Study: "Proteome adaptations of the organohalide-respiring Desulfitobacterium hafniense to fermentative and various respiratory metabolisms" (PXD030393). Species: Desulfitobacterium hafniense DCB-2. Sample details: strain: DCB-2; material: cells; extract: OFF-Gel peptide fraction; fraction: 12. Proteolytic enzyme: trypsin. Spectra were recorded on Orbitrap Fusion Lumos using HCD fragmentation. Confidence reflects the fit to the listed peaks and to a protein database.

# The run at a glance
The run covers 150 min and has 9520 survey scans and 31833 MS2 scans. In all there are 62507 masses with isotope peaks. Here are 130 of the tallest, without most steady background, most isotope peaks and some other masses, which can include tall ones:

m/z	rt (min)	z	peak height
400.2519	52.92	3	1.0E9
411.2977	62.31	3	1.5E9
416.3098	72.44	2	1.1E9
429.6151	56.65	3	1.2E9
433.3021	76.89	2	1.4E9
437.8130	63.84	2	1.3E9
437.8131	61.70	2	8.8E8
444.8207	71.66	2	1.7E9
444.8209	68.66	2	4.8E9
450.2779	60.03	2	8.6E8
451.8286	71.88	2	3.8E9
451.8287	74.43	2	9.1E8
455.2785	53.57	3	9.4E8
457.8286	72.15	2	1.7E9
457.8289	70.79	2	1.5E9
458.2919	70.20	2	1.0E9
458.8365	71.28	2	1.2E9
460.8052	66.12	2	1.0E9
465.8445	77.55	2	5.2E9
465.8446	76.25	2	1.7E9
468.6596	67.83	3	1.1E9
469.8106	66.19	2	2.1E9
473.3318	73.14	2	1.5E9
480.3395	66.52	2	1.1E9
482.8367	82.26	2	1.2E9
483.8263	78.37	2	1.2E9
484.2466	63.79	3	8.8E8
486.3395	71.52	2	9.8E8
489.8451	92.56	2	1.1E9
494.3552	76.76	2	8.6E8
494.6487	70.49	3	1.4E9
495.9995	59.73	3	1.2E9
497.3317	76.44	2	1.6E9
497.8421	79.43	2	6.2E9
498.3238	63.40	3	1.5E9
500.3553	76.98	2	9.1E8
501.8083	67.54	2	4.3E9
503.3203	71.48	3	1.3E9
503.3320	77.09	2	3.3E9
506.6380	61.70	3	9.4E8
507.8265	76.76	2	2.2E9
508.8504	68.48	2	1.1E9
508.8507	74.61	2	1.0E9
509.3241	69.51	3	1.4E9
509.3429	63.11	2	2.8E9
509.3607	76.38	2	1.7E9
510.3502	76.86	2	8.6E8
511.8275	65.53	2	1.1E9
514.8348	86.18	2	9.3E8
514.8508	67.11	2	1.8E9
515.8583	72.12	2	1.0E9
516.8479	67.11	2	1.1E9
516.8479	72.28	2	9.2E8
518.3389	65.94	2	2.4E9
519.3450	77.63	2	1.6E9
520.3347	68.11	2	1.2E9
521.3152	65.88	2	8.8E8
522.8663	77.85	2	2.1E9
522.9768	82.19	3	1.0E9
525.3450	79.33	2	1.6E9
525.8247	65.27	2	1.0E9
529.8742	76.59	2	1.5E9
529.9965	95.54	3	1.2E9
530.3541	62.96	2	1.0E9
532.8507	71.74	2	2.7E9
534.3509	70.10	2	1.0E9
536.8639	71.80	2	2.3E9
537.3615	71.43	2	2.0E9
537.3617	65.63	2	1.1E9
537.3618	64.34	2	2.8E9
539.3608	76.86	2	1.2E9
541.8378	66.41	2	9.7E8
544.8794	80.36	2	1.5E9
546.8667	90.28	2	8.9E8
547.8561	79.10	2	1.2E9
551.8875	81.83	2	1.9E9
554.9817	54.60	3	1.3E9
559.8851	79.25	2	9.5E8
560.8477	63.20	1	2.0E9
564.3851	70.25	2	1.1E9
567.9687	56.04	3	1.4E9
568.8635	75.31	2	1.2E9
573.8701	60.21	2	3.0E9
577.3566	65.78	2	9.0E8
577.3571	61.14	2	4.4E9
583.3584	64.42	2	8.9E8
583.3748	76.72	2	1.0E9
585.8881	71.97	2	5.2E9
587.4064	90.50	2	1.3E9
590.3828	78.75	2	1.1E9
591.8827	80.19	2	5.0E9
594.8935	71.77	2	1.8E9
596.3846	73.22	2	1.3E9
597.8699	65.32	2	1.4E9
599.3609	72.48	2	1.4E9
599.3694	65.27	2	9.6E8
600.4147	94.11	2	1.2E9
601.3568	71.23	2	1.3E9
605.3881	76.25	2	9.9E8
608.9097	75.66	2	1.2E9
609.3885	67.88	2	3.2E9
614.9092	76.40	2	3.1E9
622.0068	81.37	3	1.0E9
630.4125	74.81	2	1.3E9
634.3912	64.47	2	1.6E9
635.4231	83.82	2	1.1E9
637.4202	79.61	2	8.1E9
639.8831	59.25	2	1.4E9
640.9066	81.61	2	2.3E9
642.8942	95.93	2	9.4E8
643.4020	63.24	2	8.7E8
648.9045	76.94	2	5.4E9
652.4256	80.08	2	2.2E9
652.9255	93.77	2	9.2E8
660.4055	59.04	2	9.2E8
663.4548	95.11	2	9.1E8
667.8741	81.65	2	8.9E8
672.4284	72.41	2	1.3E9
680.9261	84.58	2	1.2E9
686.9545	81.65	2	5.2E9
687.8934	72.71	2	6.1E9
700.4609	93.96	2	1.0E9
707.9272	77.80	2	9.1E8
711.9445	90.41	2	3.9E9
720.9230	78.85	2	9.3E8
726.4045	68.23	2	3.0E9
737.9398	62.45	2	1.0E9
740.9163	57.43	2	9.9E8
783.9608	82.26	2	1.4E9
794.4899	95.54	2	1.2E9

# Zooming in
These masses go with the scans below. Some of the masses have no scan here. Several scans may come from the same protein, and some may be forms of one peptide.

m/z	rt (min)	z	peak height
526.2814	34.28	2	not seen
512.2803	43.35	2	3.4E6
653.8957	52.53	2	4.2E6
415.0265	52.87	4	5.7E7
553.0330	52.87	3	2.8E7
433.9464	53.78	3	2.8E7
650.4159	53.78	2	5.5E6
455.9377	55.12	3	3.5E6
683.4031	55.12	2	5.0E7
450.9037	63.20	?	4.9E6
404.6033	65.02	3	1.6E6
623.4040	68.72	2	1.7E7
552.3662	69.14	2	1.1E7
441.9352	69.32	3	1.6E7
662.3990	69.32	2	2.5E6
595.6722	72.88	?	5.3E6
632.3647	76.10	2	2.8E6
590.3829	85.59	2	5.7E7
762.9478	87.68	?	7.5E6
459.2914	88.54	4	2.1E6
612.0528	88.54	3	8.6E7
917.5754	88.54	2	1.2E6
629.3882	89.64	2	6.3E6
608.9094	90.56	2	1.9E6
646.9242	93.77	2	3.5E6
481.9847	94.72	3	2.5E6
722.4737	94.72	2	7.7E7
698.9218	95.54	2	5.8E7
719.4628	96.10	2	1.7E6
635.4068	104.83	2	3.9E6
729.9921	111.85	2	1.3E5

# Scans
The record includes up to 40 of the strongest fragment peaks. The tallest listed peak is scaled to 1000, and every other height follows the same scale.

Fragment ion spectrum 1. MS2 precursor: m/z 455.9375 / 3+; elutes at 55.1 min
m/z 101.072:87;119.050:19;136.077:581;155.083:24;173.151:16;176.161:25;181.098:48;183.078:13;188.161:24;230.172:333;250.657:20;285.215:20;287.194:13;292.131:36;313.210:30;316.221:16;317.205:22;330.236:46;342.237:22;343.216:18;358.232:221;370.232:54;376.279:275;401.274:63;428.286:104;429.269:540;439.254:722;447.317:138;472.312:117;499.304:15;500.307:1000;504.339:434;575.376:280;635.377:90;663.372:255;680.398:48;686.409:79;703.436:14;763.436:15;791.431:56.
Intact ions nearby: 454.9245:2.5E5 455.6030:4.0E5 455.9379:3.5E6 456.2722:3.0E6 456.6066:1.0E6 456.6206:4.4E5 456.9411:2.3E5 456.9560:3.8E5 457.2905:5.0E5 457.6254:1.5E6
Peptide matches:
* (+229.16)-QAAYQAGAK(+229.16): firm
Interpreted peaks: 376.28 y1 +K(+229.16), 447.32 y2 +A, 504.34 y3 +G, 575.38 y4 +A, 703.44 y5 +Q, 358.23 b1 +(+229.16)-Q, 429.27 b2 +A, 500.31 b3 +A, 663.37 b4 +Y, 791.43 b5 +Q, 686.41 y5-NH3, 330.24 a1, 401.27 a2, 472.31 a3, 635.38 a4, 763.44 a5, 292.13 int. YQ, 101.07 imm Q, 136.08 imm Y, 230.17 cleaved tag

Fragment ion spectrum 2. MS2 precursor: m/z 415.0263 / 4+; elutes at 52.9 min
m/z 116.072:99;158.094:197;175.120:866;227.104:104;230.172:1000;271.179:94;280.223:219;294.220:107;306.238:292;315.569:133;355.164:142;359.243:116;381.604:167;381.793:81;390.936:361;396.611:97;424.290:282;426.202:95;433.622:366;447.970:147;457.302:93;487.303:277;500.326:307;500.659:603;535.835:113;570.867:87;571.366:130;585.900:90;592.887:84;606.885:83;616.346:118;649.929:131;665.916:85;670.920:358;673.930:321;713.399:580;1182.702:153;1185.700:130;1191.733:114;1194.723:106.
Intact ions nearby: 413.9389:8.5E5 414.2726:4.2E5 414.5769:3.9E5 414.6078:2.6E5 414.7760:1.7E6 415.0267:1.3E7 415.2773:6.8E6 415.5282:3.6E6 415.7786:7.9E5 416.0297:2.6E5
Peptide matches:
* (+229.16)-K(+229.16)K(+229.16)PEQALR: firm
Interpreted peaks: 175.12 y1 +R, 359.24 y3 +AL, 487.30 y4 +Q, 616.35 y5 +E, 713.40 y6 +P, 535.84 y7++ +K(+229.16), 294.22 b1++ +(+229.16)-K(+229.16), 315.57 b2+++ +K(+229.16), 585.90 b4++ +PE, 390.94 b4+++, 649.93 b5++ +Q, 433.62 b5+++, 457.30 b6+++ +A, 158.09 y1-NH3, 271.18 y2-NH3, 227.10 int. PE, 355.16 int. PEQ, 426.20 int. PEQA, 230.17 cleaved tag

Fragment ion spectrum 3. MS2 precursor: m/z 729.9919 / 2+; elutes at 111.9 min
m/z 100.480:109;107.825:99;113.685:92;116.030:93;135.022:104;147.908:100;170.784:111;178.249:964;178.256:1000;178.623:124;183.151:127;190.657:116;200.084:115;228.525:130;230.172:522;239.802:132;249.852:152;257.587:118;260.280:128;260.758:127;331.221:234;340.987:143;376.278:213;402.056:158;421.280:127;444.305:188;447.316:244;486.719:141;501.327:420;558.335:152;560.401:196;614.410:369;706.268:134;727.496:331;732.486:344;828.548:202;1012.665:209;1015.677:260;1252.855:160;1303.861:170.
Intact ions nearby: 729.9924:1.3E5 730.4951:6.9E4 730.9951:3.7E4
Peptide matches:
* (+229.16)-TLGLITALAK(+229.16): firm
Interpreted peaks: 376.28 y1 +K(+229.16), 447.32 y2 +A, 560.40 y3 +L, 732.49 y5 +TA, 1015.68 y8 +GLI, 331.22 b1 +(+229.16)-T, 444.31 b2 +L, 501.33 b3 +G, 614.41 b4 +L, 727.50 b5 +I, 828.55 b6 +T, 1012.67 b8 +AL, 230.17 cleaved tag

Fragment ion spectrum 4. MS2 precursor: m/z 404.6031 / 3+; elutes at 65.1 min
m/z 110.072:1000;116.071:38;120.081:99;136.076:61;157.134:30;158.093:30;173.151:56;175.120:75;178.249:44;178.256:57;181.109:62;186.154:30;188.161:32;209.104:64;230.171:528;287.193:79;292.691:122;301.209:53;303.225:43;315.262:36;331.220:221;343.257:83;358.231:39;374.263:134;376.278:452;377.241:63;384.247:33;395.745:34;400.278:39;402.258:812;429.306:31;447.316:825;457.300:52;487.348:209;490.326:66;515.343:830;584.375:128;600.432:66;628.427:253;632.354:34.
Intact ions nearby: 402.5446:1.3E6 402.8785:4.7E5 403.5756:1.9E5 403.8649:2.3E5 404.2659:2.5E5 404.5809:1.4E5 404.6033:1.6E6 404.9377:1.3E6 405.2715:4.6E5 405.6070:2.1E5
Peptide matches:
* (+229.16)-TALLHAK(+229.16): good
Interpreted peaks: 376.28 y1 +K(+229.16), 447.32 y2 +A, 584.38 y3 +H, 292.69 y3++, 331.22 b1 +(+229.16)-T, 402.26 b2 +A, 515.34 b3 +L, 628.43 b4 +L, 429.31 y2-H2O, 384.25 b2-H2O, 303.23 a1, 374.26 a2, 487.35 a3, 600.43 a4, 181.11 int. HA-CO, 209.10 int. HA, 110.07 imm H, 230.17 cleaved tag

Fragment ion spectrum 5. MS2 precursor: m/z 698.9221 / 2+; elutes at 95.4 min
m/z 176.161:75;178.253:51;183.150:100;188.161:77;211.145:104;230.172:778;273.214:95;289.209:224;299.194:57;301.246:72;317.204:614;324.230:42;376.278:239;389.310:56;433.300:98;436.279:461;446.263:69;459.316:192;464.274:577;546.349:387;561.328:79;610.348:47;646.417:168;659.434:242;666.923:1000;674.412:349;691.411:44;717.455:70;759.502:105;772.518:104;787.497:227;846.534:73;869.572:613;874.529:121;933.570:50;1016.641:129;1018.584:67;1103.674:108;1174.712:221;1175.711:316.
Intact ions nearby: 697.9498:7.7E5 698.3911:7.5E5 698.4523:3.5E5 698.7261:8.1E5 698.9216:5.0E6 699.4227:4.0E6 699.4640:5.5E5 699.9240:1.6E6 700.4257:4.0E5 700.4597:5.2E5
Peptide matches:
* (+229.16)-SFPLLSM(+15.99)K(+229.16): firm
Interpreted peaks: 376.28 y1 +K(+229.16), 610.35 y3 +SM(+15.99), 933.57 y6 +PLL, 317.20 b1 +(+229.16)-S, 464.27 b2 +F, 561.33 b3 +P, 674.41 b4 +L, 787.50 b5 +L, 874.53 b6 +S, 459.32 y2-CH4SO, 546.35 y3-CH4SO, 659.43 y4-CH4SO, 772.52 y5-CH4SO, 869.57 y6-CH4SO, 1016.64 y7-CH4SO, 446.26 b2-H2O, 289.21 a1, 436.28 a2, 646.42 a4, 759.50 a5, 846.53 a6, 666.92 precursor-CH4SO++, 324.23 int. PLL, 230.17 cleaved tag

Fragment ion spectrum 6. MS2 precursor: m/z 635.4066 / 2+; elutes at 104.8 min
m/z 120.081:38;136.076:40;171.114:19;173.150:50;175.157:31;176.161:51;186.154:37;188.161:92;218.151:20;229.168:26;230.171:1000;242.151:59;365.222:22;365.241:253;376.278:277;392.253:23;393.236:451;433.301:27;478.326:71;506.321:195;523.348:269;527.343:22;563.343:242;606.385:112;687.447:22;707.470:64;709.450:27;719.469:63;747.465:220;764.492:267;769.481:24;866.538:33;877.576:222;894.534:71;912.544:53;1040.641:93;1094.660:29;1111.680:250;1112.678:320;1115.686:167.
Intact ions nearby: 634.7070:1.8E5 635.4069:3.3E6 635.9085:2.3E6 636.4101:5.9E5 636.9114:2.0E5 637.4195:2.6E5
Peptide matches:
* (+229.16)-YLGALFK(+229.16): firm
Interpreted peaks: 376.28 y1 +K(+229.16), 523.35 y2 +F, 707.47 y4 +AL, 764.49 y5 +G, 877.58 y6 +L, 393.24 b1 +(+229.16)-Y, 506.32 b2 +L, 563.34 b3 +G, 747.47 b5 +AL, 894.53 b6 +F, 365.24 a1, 478.33 a2, 719.47 a5, 866.54 a6, 171.11 int. LG, 242.15 int. LGA, 120.08 imm F, 136.08 imm Y, 230.17 cleaved tag

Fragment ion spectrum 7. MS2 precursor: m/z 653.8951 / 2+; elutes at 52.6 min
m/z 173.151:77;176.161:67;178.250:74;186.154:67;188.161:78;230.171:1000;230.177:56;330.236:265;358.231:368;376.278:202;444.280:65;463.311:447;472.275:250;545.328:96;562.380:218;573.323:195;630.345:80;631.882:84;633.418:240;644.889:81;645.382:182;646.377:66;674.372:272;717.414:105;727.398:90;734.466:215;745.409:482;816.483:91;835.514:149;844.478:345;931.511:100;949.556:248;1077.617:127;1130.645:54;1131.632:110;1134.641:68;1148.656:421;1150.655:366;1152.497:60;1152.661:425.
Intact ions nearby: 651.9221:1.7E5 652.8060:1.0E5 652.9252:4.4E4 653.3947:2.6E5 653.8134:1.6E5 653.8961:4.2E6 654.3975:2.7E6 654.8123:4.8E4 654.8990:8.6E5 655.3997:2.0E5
Peptide matches:
* (+229.16)-QNTTAVSK(+229.16): firm
Interpreted peaks: 376.28 y1 +K(+229.16), 463.31 y2 +S, 562.38 y3 +V, 633.42 y4 +A, 734.47 y5 +T, 835.51 y6 +T, 949.56 y7 +N, 358.23 b1 +(+229.16)-Q, 472.28 b2 +N, 573.32 b3 +T, 674.37 b4 +T, 745.41 b5 +A, 844.48 b6 +V, 931.51 b7 +S, 727.40 b5-H2O, 330.24 a1, 444.28 a2, 545.33 a3, 646.38 a4, 717.41 a5, 816.48 a6, 644.89 precursor-H2O++, 645.38 precursor-NH3++, 230.17 cleaved tag

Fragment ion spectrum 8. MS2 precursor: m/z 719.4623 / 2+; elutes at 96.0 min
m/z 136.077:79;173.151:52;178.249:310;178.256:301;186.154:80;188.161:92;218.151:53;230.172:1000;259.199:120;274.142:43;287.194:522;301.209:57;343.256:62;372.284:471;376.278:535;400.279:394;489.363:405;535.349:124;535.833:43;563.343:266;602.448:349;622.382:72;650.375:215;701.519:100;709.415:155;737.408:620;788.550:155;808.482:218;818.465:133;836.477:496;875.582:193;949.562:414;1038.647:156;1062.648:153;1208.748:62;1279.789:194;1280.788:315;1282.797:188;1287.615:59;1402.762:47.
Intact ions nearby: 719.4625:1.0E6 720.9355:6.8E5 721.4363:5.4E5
Peptide matches:
* (+229.16)-GIYSSVLLK(+229.16): firm
Interpreted peaks: 376.28 y1 +K(+229.16), 489.36 y2 +L, 602.45 y3 +L, 701.52 y4 +V, 788.55 y5 +S, 875.58 y6 +S, 1038.65 y7 +Y, 287.19 b1 +(+229.16)-G, 400.28 b2 +I, 563.34 b3 +Y, 650.38 b4 +S, 737.41 b5 +S, 836.48 b6 +V, 949.56 b7 +L, 1062.65 b8 +L, 818.47 b6-H2O, 259.20 a1, 372.28 a2, 535.35 a3, 622.38 a4, 709.42 a5, 808.48 a6, 274.14 int. SSV, 136.08 imm Y, 230.17 cleaved tag

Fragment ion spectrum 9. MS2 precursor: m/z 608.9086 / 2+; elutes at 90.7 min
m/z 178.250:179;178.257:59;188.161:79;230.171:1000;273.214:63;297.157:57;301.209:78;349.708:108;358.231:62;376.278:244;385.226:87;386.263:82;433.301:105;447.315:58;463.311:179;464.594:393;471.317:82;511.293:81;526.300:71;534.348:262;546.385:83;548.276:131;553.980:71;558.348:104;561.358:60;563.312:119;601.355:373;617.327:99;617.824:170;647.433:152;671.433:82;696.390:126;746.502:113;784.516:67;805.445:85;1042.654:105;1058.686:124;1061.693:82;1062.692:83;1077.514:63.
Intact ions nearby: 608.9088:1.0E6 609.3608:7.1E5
Peptide matches:
* (+229.16)-LQSLLGK(+229.16): fair
Interpreted peaks: 376.28 y1 +K(+229.16), 433.30 y2 +G, 546.39 y3 +L, 746.50 y5 +SL, 471.32 b2 +(+229.16)-LQ, 558.35 b3 +S, 671.43 b4 +L, 784.52 b5 +L, 230.17 cleaved tag

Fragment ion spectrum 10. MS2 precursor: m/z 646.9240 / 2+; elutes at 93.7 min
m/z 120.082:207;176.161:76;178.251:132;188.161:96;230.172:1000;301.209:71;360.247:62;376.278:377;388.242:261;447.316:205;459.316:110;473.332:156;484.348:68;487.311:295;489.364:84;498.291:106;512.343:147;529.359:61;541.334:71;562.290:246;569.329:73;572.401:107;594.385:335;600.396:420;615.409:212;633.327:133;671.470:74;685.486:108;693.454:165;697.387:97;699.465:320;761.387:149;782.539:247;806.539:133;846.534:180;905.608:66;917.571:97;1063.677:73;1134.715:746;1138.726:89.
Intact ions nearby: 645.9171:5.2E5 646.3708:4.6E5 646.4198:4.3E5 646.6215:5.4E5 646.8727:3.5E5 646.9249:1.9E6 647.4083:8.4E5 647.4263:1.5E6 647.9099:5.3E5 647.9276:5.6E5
Peptide matches:
* (+229.16)-ASVLVFAK(+229.16): firm
Interpreted peaks: 376.28 y1 +K(+229.16), 447.32 y2 +A, 594.39 y3 +F, 693.45 y4 +V, 806.54 y5 +L, 905.61 y6 +V, 301.21 b1 +(+229.16)-A, 388.24 b2 +S, 487.31 b3 +V, 600.40 b4 +L, 699.47 b5 +V, 846.53 b6 +F, 917.57 b7 +A, 360.25 a2, 459.32 a3, 572.40 a4, 671.47 a5, 120.08 imm F, 230.17 cleaved tag

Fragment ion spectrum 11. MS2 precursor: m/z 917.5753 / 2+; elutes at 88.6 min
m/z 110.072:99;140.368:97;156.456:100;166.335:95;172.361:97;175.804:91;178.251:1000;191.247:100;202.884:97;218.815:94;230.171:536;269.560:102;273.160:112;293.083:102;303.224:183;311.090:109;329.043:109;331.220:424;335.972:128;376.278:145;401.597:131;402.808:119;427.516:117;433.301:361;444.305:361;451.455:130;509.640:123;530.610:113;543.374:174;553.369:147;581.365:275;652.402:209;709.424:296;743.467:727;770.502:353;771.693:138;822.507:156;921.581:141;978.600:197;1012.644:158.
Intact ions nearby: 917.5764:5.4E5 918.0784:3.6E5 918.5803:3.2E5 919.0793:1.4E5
Peptide matches:
* (+229.16)-TLHAGIVGLPNVGK(+229.16): firm
Interpreted peaks: 376.28 y1 +K(+229.16), 433.30 y2 +G, 743.47 y5 +PNV, 1012.64 y8 +VGL, 331.22 b1 +(+229.16)-T, 444.31 b2 +L, 581.37 b3 +H, 652.40 b4 +A, 709.42 b5 +G, 822.51 b6 +I, 921.58 b7 +V, 978.60 b8 +G, 303.22 a1, 553.37 a3, 110.07 imm H, 230.17 cleaved tag

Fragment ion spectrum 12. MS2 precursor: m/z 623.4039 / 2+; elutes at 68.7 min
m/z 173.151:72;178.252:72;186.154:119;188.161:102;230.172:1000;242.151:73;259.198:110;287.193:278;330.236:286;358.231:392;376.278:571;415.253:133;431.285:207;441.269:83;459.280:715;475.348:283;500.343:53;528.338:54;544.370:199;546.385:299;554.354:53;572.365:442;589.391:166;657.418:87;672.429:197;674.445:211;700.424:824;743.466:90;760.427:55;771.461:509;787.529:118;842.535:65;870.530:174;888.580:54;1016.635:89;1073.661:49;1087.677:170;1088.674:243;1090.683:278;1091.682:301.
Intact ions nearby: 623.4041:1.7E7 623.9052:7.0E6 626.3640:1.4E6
Peptide matches:
* (+229.16)-GATLQAVK(+229.16): firm
Interpreted peaks: 376.28 y1 +K(+229.16), 475.35 y2 +V, 546.39 y3 +A, 674.45 y4 +Q, 787.53 y5 +L, 888.58 y6 +T, 287.19 b1 +(+229.16)-G, 358.23 b2 +A, 459.28 b3 +T, 572.37 b4 +L, 700.42 b5 +Q, 771.46 b6 +A, 870.53 b7 +V, 657.42 y4-NH3, 441.27 b3-H2O, 554.35 b4-H2O, 259.20 a1, 330.24 a2, 431.29 a3, 544.37 a4, 672.43 a5, 743.47 a6, 842.54 a7, 242.15 int. LQ, 230.17 cleaved tag

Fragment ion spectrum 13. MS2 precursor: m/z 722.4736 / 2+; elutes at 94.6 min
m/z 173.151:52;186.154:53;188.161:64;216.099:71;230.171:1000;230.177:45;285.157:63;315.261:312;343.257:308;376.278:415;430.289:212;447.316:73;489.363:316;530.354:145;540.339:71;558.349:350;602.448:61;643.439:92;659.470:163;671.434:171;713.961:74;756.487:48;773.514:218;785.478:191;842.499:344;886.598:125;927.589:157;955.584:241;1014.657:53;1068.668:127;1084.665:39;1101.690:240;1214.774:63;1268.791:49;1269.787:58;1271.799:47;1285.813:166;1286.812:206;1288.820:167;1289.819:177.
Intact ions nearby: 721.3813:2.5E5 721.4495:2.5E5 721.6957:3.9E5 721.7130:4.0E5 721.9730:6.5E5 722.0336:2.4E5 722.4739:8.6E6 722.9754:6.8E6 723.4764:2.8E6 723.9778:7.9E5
Peptide matches:
* (+229.16)-ISQLNGIIK(+229.16): firm
Interpreted peaks: 376.28 y1 +K(+229.16), 489.36 y2 +I, 602.45 y3 +I, 659.47 y4 +G, 773.51 y5 +N, 886.60 y6 +L, 1014.66 y7 +Q, 1101.69 y8 +S, 343.26 b1 +(+229.16)-I, 430.29 b2 +S, 558.35 b3 +Q, 671.43 b4 +L, 785.48 b5 +N, 842.50 b6 +G, 955.58 b7 +I, 1068.67 b8 +I, 756.49 y5-NH3, 1084.67 y8-NH3, 540.34 b3-H2O, 315.26 a1, 530.35 a3, 643.44 a4, 927.59 a7, 713.96 precursor-NH3++, 216.10 int. SQ, 285.16 int. LNG, 230.17 cleaved tag

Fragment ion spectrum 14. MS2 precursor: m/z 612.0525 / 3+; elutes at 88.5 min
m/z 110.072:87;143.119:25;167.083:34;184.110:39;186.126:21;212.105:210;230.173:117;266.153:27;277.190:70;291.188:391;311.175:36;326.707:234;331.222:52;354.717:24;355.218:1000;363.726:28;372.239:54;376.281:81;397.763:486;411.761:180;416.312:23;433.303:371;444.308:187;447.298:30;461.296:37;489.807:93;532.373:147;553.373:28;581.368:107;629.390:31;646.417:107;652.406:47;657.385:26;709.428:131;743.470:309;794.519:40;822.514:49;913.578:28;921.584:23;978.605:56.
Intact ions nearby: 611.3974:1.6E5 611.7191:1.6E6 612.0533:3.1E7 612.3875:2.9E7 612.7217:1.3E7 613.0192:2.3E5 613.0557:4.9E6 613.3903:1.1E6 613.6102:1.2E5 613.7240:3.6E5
Same neutral mass as scan 11, at another charge and at about the same time. The peaks in common include scan 11's b4, b5, b6, b7, b8, y1, y2 and y5.
Peptide matches:
* (+229.16)-TLHAGIVGLPNVGK(+229.16): firm
Interpreted peaks: 376.28 y1 +K(+229.16), 433.30 y2 +G, 532.37 y3 +V, 646.42 y4 +N, 743.47 y5 +P, 372.24 y5++, 913.58 y7 +GL, 331.22 b1 +(+229.16)-T, 444.31 b2 +L, 581.37 b3 +H, 291.19 b3++, 652.41 b4 +A, 326.71 b4++, 709.43 b5 +G, 355.22 b5++, 822.51 b6 +I, 411.76 b6++, 921.58 b7 +V, 461.30 b7++, 978.61 b8 +G, 489.81 b8++, 629.39 y4-NH3, 363.73 y5-NH3++, 416.31 a2, 553.37 a3, 794.52 a6, 184.11 int. PN-CO, 212.11 int. PN, 311.18 int. PNV, 110.07 imm H, 230.17 cleaved tag

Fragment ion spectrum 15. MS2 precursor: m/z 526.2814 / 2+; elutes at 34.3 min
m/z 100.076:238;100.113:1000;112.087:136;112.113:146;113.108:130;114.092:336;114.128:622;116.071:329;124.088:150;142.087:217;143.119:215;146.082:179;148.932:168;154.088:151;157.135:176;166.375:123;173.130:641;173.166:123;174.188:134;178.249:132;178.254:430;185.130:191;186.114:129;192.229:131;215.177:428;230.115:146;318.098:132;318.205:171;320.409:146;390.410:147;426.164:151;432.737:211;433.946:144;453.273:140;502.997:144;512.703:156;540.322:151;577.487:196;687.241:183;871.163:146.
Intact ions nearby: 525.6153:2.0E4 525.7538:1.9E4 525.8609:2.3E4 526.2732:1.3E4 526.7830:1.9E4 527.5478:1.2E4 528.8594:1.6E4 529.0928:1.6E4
Peptide matches: no confident match

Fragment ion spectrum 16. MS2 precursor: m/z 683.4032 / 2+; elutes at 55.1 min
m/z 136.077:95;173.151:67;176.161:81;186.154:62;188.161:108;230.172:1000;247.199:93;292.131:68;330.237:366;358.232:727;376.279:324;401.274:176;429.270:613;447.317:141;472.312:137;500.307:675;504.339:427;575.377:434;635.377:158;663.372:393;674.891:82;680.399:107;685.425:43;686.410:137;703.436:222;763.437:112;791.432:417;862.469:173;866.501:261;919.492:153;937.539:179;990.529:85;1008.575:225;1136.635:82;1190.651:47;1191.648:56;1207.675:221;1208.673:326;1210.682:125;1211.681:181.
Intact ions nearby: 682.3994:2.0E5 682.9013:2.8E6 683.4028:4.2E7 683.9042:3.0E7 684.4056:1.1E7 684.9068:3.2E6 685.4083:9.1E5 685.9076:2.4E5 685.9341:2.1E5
Same neutral mass as scan 1, in a different charge state and at about the same time. Shared peaks include scan 1's b3, b4, b5, y1, y2, y3, y4 and y5.
Peptide matches:
* (+229.16)-QAAYQAGAK(+229.16): firm
Interpreted peaks: 376.28 y1 +K(+229.16), 447.32 y2 +A, 504.34 y3 +G, 575.38 y4 +A, 703.44 y5 +Q, 866.50 y6 +Y, 937.54 y7 +A, 1008.58 y8 +A, 358.23 b1 +(+229.16)-Q, 429.27 b2 +A, 500.31 b3 +A, 663.37 b4 +Y, 791.43 b5 +Q, 862.47 b6 +A, 919.49 b7 +G, 990.53 b8 +A, 686.41 y5-NH3, 330.24 a1, 401.27 a2, 472.31 a3, 635.38 a4, 763.44 a5, 674.89 precursor-NH3++, 292.13 int. YQ, 136.08 imm Y, 230.17 cleaved tag

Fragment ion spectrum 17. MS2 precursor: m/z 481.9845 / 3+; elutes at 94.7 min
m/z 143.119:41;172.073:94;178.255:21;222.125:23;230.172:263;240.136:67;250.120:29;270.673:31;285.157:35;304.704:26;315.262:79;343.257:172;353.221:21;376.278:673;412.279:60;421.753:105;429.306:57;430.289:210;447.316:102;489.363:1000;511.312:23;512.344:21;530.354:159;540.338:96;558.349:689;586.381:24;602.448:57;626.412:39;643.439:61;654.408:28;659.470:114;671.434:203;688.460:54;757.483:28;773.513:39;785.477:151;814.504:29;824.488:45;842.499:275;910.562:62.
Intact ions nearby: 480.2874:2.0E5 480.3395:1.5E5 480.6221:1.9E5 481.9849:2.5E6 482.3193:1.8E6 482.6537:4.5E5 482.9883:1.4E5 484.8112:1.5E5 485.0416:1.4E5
Same neutral mass as scan 13, in a different charge state and at about the same time. The peaks in common include scan 13's b4, b5, b6, y1, y2, y3, y4 and y5.
Peptide matches:
* (+229.16)-ISQLNGIIK(+229.16): firm
Interpreted peaks: 376.28 y1 +K(+229.16), 489.36 y2 +I, 602.45 y3 +I, 659.47 y4 +G, 773.51 y5 +N, 343.26 b1 +(+229.16)-I, 430.29 b2 +S, 558.35 b3 +Q, 671.43 b4 +L, 785.48 b5 +N, 842.50 b6 +G, 412.28 b2-H2O, 540.34 b3-H2O, 654.41 b4-NH3, 824.49 b6-H2O, 315.26 a1, 530.35 a3, 643.44 a4, 757.48 a5, 814.50 a6, 172.07 int. NG, 285.16 int. LNG, 230.17 cleaved tag

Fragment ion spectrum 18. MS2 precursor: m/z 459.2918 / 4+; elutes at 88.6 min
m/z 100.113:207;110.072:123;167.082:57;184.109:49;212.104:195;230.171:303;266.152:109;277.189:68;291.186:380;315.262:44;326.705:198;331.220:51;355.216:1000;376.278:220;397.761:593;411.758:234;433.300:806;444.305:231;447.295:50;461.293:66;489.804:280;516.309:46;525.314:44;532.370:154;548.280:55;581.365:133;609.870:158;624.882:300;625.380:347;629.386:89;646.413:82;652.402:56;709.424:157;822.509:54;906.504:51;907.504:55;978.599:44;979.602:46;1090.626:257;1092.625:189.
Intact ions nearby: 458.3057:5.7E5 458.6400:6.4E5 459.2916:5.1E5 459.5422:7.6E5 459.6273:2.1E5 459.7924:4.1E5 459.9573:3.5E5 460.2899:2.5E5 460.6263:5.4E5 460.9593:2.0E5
Same neutral mass as scan 11, in a different charge state and at about the same time. Recurring here: scan 11's b2, b3, b4, b5, b6, b8, y1 and y2.
Peptide matches:
* (+229.16)-TLHAGIVGLPNVGK(+229.16): firm
Interpreted peaks: 376.28 y1 +K(+229.16), 433.30 y2 +G, 532.37 y3 +V, 646.41 y4 +N, 331.22 b1 +(+229.16)-T, 444.31 b2 +L, 581.37 b3 +H, 291.19 b3++, 652.40 b4 +A, 326.71 b4++, 709.42 b5 +G, 355.22 b5++, 822.51 b6 +I, 411.76 b6++, 461.29 b7++ +V, 978.60 b8 +G, 489.80 b8++, 629.39 y4-NH3, 184.11 int. PN-CO, 212.10 int. PN, 110.07 imm H, 230.17 cleaved tag, 979.60 b8 isotope

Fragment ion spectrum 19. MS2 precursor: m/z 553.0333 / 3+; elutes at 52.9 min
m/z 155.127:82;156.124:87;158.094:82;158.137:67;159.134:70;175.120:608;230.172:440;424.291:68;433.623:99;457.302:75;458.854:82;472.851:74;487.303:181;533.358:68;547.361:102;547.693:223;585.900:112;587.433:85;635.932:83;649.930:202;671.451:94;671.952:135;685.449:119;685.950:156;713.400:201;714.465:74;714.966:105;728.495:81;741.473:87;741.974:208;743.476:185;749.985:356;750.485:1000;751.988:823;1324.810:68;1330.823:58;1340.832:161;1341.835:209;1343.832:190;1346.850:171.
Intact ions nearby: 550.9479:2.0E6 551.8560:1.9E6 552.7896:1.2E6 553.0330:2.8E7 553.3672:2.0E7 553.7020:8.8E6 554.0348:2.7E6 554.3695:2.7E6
The same neutral mass as scan 2, at another charge and at about the same time. The peaks in common include scan 2's b4++, b5++, y1, y4 and y6.
Peptide matches:
* (+229.16)-K(+229.16)K(+229.16)PEQALR: firm
Interpreted peaks: 175.12 y1 +R, 487.30 y4 +QAL, 713.40 y6 +PE, 587.43 b1 +(+229.16)-K(+229.16), 472.85 b2++ +K(+229.16), 585.90 b4++ +PE, 649.93 b5++ +Q, 685.45 b6++ +A, 158.09 y1-NH3, 547.36 precursor-NH3+++, 230.17 cleaved tag, 685.95 b6++ isotope

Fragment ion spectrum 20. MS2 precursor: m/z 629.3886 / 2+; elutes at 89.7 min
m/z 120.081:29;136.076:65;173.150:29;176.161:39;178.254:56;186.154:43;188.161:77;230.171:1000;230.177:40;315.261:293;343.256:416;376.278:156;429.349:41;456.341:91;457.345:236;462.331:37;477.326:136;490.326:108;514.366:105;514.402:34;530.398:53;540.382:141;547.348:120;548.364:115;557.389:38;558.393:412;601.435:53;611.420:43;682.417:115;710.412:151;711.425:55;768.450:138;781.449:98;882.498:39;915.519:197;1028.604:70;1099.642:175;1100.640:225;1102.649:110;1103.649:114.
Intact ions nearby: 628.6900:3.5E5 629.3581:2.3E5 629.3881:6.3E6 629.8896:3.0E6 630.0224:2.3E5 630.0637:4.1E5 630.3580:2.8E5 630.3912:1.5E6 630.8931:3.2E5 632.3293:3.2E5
Peptide matches:
* (+229.16)-LFGYATK(+229.16): firm
Interpreted peaks: 376.28 y1 +K(+229.16), 477.33 y2 +T, 548.36 y3 +A, 711.43 y4 +Y, 768.45 y5 +G, 915.52 y6 +F, 343.26 b1 +(+229.16)-L, 490.33 b2 +F, 547.35 b3 +G, 710.41 b4 +Y, 781.45 b5 +A, 882.50 b6 +T, 315.26 a1, 462.33 a2, 682.42 a4, 120.08 imm F, 136.08 imm Y, 230.17 cleaved tag

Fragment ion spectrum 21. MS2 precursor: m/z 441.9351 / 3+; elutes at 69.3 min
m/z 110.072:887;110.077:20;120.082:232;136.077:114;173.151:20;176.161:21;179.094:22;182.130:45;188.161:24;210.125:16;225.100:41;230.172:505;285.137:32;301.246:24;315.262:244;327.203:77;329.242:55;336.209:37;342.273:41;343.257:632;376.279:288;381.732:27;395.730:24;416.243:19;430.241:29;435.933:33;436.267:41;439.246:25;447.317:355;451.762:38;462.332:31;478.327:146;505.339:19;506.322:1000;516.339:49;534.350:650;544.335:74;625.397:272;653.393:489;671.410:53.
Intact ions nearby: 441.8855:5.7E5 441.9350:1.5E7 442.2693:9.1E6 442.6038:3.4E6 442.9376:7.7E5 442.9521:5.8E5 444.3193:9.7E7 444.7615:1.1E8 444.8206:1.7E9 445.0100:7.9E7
Peptide matches:
* (+229.16)-IYFHSAK(+229.16): firm
Interpreted peaks: 376.28 y1 +K(+229.16), 447.32 y2 +A, 534.35 y3 +S, 671.41 y4 +H, 336.21 y4++, 343.26 b1 +(+229.16)-I, 506.32 b2 +Y, 653.39 b3 +F, 395.73 b4++ +H, 439.25 b5++ +S, 516.34 y3-H2O, 327.20 y4-H2O++, 430.24 b5-H2O++, 315.26 a1, 478.33 a2, 625.40 a3, 435.93 precursor-H2O+++, 225.10 int. HS, 285.14 int. FH, 110.07 imm H, 120.08 imm F, 136.08 imm Y, 230.17 cleaved tag, 436.27 precursor-H2O+++ isotope

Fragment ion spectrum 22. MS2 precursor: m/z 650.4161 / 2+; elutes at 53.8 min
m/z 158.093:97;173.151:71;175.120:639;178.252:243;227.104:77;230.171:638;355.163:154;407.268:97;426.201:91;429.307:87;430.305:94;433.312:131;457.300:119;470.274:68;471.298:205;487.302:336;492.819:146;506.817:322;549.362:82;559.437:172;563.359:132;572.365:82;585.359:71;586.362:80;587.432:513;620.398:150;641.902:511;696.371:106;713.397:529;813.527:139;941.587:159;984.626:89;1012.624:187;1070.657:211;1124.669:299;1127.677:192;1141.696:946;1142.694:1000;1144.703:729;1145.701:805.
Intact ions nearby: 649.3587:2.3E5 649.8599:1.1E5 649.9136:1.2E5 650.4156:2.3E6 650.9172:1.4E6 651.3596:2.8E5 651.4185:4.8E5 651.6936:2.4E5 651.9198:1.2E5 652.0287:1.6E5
Compared with scan 2, the neutral mass is about 357.26 Da lighter. Recurring here: that scan's y1, y4 and y6. Moved by the same mass, divided by the ion's charge: scan 2's b5++ to 471.30 (b4++ here).
Peptide matches:
* (+229.16)-K(+229.16)PEQALR: firm
Interpreted peaks: 175.12 y1 +R, 487.30 y4 +QAL, 713.40 y6 +PE, 587.43 b1 +(+229.16)-K(+229.16), 813.53 b3 +PE, 941.59 b4 +Q, 471.30 b4++, 1012.62 b5 +A, 506.82 b5++, 563.36 b6++ +L, 158.09 y1-NH3, 470.27 y4-NH3, 696.37 y6-NH3, 559.44 a1, 984.63 a5, 641.90 precursor-NH3++, 355.16 int. PEQ, 426.20 int. PEQA, 230.17 cleaved tag

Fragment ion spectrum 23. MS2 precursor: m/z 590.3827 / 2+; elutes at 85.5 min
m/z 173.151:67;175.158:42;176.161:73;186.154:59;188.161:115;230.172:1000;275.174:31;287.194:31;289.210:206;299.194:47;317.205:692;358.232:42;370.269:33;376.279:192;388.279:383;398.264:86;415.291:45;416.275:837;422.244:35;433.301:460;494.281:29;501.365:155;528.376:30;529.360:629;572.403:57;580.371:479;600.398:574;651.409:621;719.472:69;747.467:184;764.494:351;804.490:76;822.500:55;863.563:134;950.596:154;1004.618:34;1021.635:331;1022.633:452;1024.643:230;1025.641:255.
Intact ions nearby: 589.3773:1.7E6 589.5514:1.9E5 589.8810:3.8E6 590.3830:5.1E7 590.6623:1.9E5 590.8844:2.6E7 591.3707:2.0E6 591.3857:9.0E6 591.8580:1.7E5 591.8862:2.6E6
Peptide matches:
* (+229.16)-SVIAFGK(+229.16): firm
Interpreted peaks: 376.28 y1 +K(+229.16), 433.30 y2 +G, 580.37 y3 +F, 651.41 y4 +A, 764.49 y5 +I, 863.56 y6 +V, 317.21 b1 +(+229.16)-S, 416.28 b2 +V, 529.36 b3 +I, 600.40 b4 +A, 747.47 b5 +F, 804.49 b6 +G, 415.29 y2-H2O, 398.26 b2-H2O, 289.21 a1, 388.28 a2, 501.37 a3, 572.40 a4, 719.47 a5, 230.17 cleaved tag

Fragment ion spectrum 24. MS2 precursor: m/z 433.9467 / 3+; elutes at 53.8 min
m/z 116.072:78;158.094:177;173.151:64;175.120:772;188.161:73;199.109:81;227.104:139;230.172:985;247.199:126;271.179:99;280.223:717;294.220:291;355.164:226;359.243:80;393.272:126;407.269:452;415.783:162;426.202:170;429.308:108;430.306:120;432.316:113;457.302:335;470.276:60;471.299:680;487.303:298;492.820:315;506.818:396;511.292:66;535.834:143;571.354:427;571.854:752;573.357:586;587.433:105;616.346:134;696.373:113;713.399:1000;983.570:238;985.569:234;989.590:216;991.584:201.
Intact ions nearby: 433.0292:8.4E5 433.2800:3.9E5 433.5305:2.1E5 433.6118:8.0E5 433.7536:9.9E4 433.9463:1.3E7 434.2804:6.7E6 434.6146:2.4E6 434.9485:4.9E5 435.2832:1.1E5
Same neutral mass as scan 22, in a different charge state and at about the same time. Shared peaks include that scan's b1, b4++, b5++, y1, y4 and y6.
Peptide matches:
* (+229.16)-K(+229.16)PEQALR: firm
Interpreted peaks: 175.12 y1 +R, 359.24 y3 +AL, 487.30 y4 +Q, 616.35 y5 +E, 713.40 y6 +P, 587.43 b1 +(+229.16)-K(+229.16), 294.22 b1++, 407.27 b3++ +PE, 471.30 b4++ +Q, 506.82 b5++ +A, 158.09 y1-NH3, 271.18 y2-NH3, 470.28 y4-NH3, 696.37 y6-NH3, 199.11 int. PE-CO, 227.10 int. PE, 355.16 int. PEQ, 426.20 int. PEQA, 230.17 cleaved tag

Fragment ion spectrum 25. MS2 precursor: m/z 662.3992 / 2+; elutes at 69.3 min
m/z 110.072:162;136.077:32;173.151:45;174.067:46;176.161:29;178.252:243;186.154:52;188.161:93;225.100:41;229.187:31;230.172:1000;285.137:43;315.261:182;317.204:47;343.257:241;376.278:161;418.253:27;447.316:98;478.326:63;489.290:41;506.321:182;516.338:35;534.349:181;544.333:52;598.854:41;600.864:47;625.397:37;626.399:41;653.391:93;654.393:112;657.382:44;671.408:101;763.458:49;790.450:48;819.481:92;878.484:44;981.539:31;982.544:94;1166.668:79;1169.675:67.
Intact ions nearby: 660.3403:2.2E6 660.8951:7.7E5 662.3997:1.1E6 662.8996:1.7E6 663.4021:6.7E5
The same neutral mass as scan 21, in a different charge state and at about the same time. Recurring here: that scan's b1, b2, b3, y1, y2, y3 and y4.
Peptide matches:
* (+229.16)-IYFHSAK(+229.16): firm
Interpreted peaks: 376.28 y1 +K(+229.16), 447.32 y2 +A, 534.35 y3 +S, 671.41 y4 +H, 981.54 y6 +YF, 343.26 b1 +(+229.16)-I, 506.32 b2 +Y, 653.39 b3 +F, 790.45 b4 +H, 516.34 y3-H2O, 315.26 a1, 478.33 a2, 625.40 a3, 110.07 imm H, 136.08 imm Y, 230.17 cleaved tag

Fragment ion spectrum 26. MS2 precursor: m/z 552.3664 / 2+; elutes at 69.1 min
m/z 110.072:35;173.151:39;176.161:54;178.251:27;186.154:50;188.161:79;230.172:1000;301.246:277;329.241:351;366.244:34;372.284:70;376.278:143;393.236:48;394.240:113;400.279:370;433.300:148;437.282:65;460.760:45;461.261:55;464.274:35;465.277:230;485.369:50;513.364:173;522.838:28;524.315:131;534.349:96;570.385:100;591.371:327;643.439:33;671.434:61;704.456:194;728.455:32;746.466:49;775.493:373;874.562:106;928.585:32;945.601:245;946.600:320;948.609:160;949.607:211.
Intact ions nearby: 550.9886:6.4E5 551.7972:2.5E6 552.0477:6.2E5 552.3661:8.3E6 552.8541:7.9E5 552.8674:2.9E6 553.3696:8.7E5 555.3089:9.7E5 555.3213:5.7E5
Peptide matches:
* (+229.16)-VALGTGK(+229.16): firm
Interpreted peaks: 376.28 y1 +K(+229.16), 433.30 y2 +G, 534.35 y3 +T, 591.37 y4 +G, 704.46 y5 +L, 775.49 y6 +A, 329.24 b1 +(+229.16)-V, 400.28 b2 +A, 513.36 b3 +L, 570.39 b4 +G, 671.43 b5 +T, 728.46 b6 +G, 301.25 a1, 372.28 a2, 485.37 a3, 643.44 a5, 230.17 cleaved tag

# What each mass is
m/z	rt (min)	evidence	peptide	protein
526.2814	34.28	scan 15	no label	-
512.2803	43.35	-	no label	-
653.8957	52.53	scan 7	(+229.16)-QNTTAVSK(+229.16)	Methyl-accepting chemotaxis sensory transducer (B8FVJ6)
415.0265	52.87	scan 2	(+229.16)-K(+229.16)K(+229.16)PEQALR	Methyl-accepting chemotaxis sensory transducer (B8FVJ6)
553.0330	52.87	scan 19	(+229.16)-K(+229.16)K(+229.16)PEQALR	Methyl-accepting chemotaxis sensory transducer (B8FVJ6)
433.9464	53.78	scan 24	(+229.16)-K(+229.16)PEQALR	Methyl-accepting chemotaxis sensory transducer (B8FVJ6)
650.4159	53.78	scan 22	(+229.16)-K(+229.16)PEQALR	Methyl-accepting chemotaxis sensory transducer (B8FVJ6)
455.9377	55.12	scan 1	(+229.16)-QAAYQAGAK(+229.16)	mreB
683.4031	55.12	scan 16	(+229.16)-QAAYQAGAK(+229.16)	mreB
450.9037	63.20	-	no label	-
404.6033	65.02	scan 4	(+229.16)-TALLHAK(+229.16)	PAS modulated sigma54 specific transcriptional regulator, Fis family (B8FQM8)
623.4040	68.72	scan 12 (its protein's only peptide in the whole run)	(+229.16)-GATLQAVK(+229.16)	EcsC family protein (B8FV54) (rests on one peptide)
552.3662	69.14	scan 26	(+229.16)-VALGTGK(+229.16)	mreB
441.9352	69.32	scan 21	(+229.16)-IYFHSAK(+229.16)	Pyridoxamine 5'-phosphate oxidase-related FMN-binding (B8FPX1)
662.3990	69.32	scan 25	(+229.16)-IYFHSAK(+229.16)	Pyridoxamine 5'-phosphate oxidase-related FMN-binding (B8FPX1)
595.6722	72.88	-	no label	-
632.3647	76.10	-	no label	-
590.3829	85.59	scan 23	(+229.16)-SVIAFGK(+229.16)	Pyridoxamine 5'-phosphate oxidase-related FMN-binding (B8FPX1)
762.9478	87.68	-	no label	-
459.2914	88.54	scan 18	(+229.16)-TLHAGIVGLPNVGK(+229.16)	ychF
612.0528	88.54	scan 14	(+229.16)-TLHAGIVGLPNVGK(+229.16)	ychF
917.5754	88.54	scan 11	(+229.16)-TLHAGIVGLPNVGK(+229.16)	ychF
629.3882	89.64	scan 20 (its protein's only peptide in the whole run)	(+229.16)-LFGYATK(+229.16)	Prevent-host-death family protein (B8FR54) (rests on one peptide)
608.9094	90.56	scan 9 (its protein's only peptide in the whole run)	(+229.16)-LQSLLGK(+229.16) (uncertain)	Major facilitator superfamily MFS_1 (B8FQQ3), if the peptide is right (rests on one peptide)
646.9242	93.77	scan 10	(+229.16)-ASVLVFAK(+229.16)	mreB
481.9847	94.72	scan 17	(+229.16)-ISQLNGIIK(+229.16)	Methyl-accepting chemotaxis sensory transducer (B8FVJ6)
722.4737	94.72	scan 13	(+229.16)-ISQLNGIIK(+229.16)	Methyl-accepting chemotaxis sensory transducer (B8FVJ6)
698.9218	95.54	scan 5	(+229.16)-SFPLLSM(+15.99)K(+229.16)	ychF
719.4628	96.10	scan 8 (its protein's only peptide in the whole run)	(+229.16)-GIYSSVLLK(+229.16)	ATPase (B8FZ11) (rests on one peptide)
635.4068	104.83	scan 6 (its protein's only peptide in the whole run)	(+229.16)-YLGALFK(+229.16)	Stage 0 sporulation protein A homolog (B8FSX6) (rests on one peptide)
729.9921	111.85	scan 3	(+229.16)-TLGLITALAK(+229.16)	PAS modulated sigma54 specific transcriptional regulator, Fis family (B8FQM8)

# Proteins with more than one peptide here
- Scans 1, 10, 16 and 26: 3 peptides of Cell shape-determining protein MreB (mreB, B8FZ06). These scans cover residues 13-20, 117-125 and 316-322 of its 328 residues.
- Scans 2, 7, 13, 17, 19, 22 and 24: 4 peptides of Methyl-accepting chemotaxis sensory transducer (Dhaf_4393, B8FVJ6). These scans cover residues 51-59, 129-136 and 333-340 of its 415 residues.
- Scans 3 and 4: 2 peptides of PAS modulated sigma54 specific transcriptional regulator, Fis family (Dhaf_1877, B8FQM8). These scans cover residues 215-224 and 660-666 of its 694 residues.
- Scans 5, 11, 14 and 18: 2 peptides of Ribosome-binding ATPase YchF (ychF, B8G0J5). These scans cover residues 2-15 and 193-200 of its 366 residues.
- Scans 21, 23 and 25: 2 peptides of Pyridoxamine 5'-phosphate oxidase-related FMN-binding (Dhaf_1739, B8FPX1). These scans cover residues 52-58 and 93-99 of its 163 residues.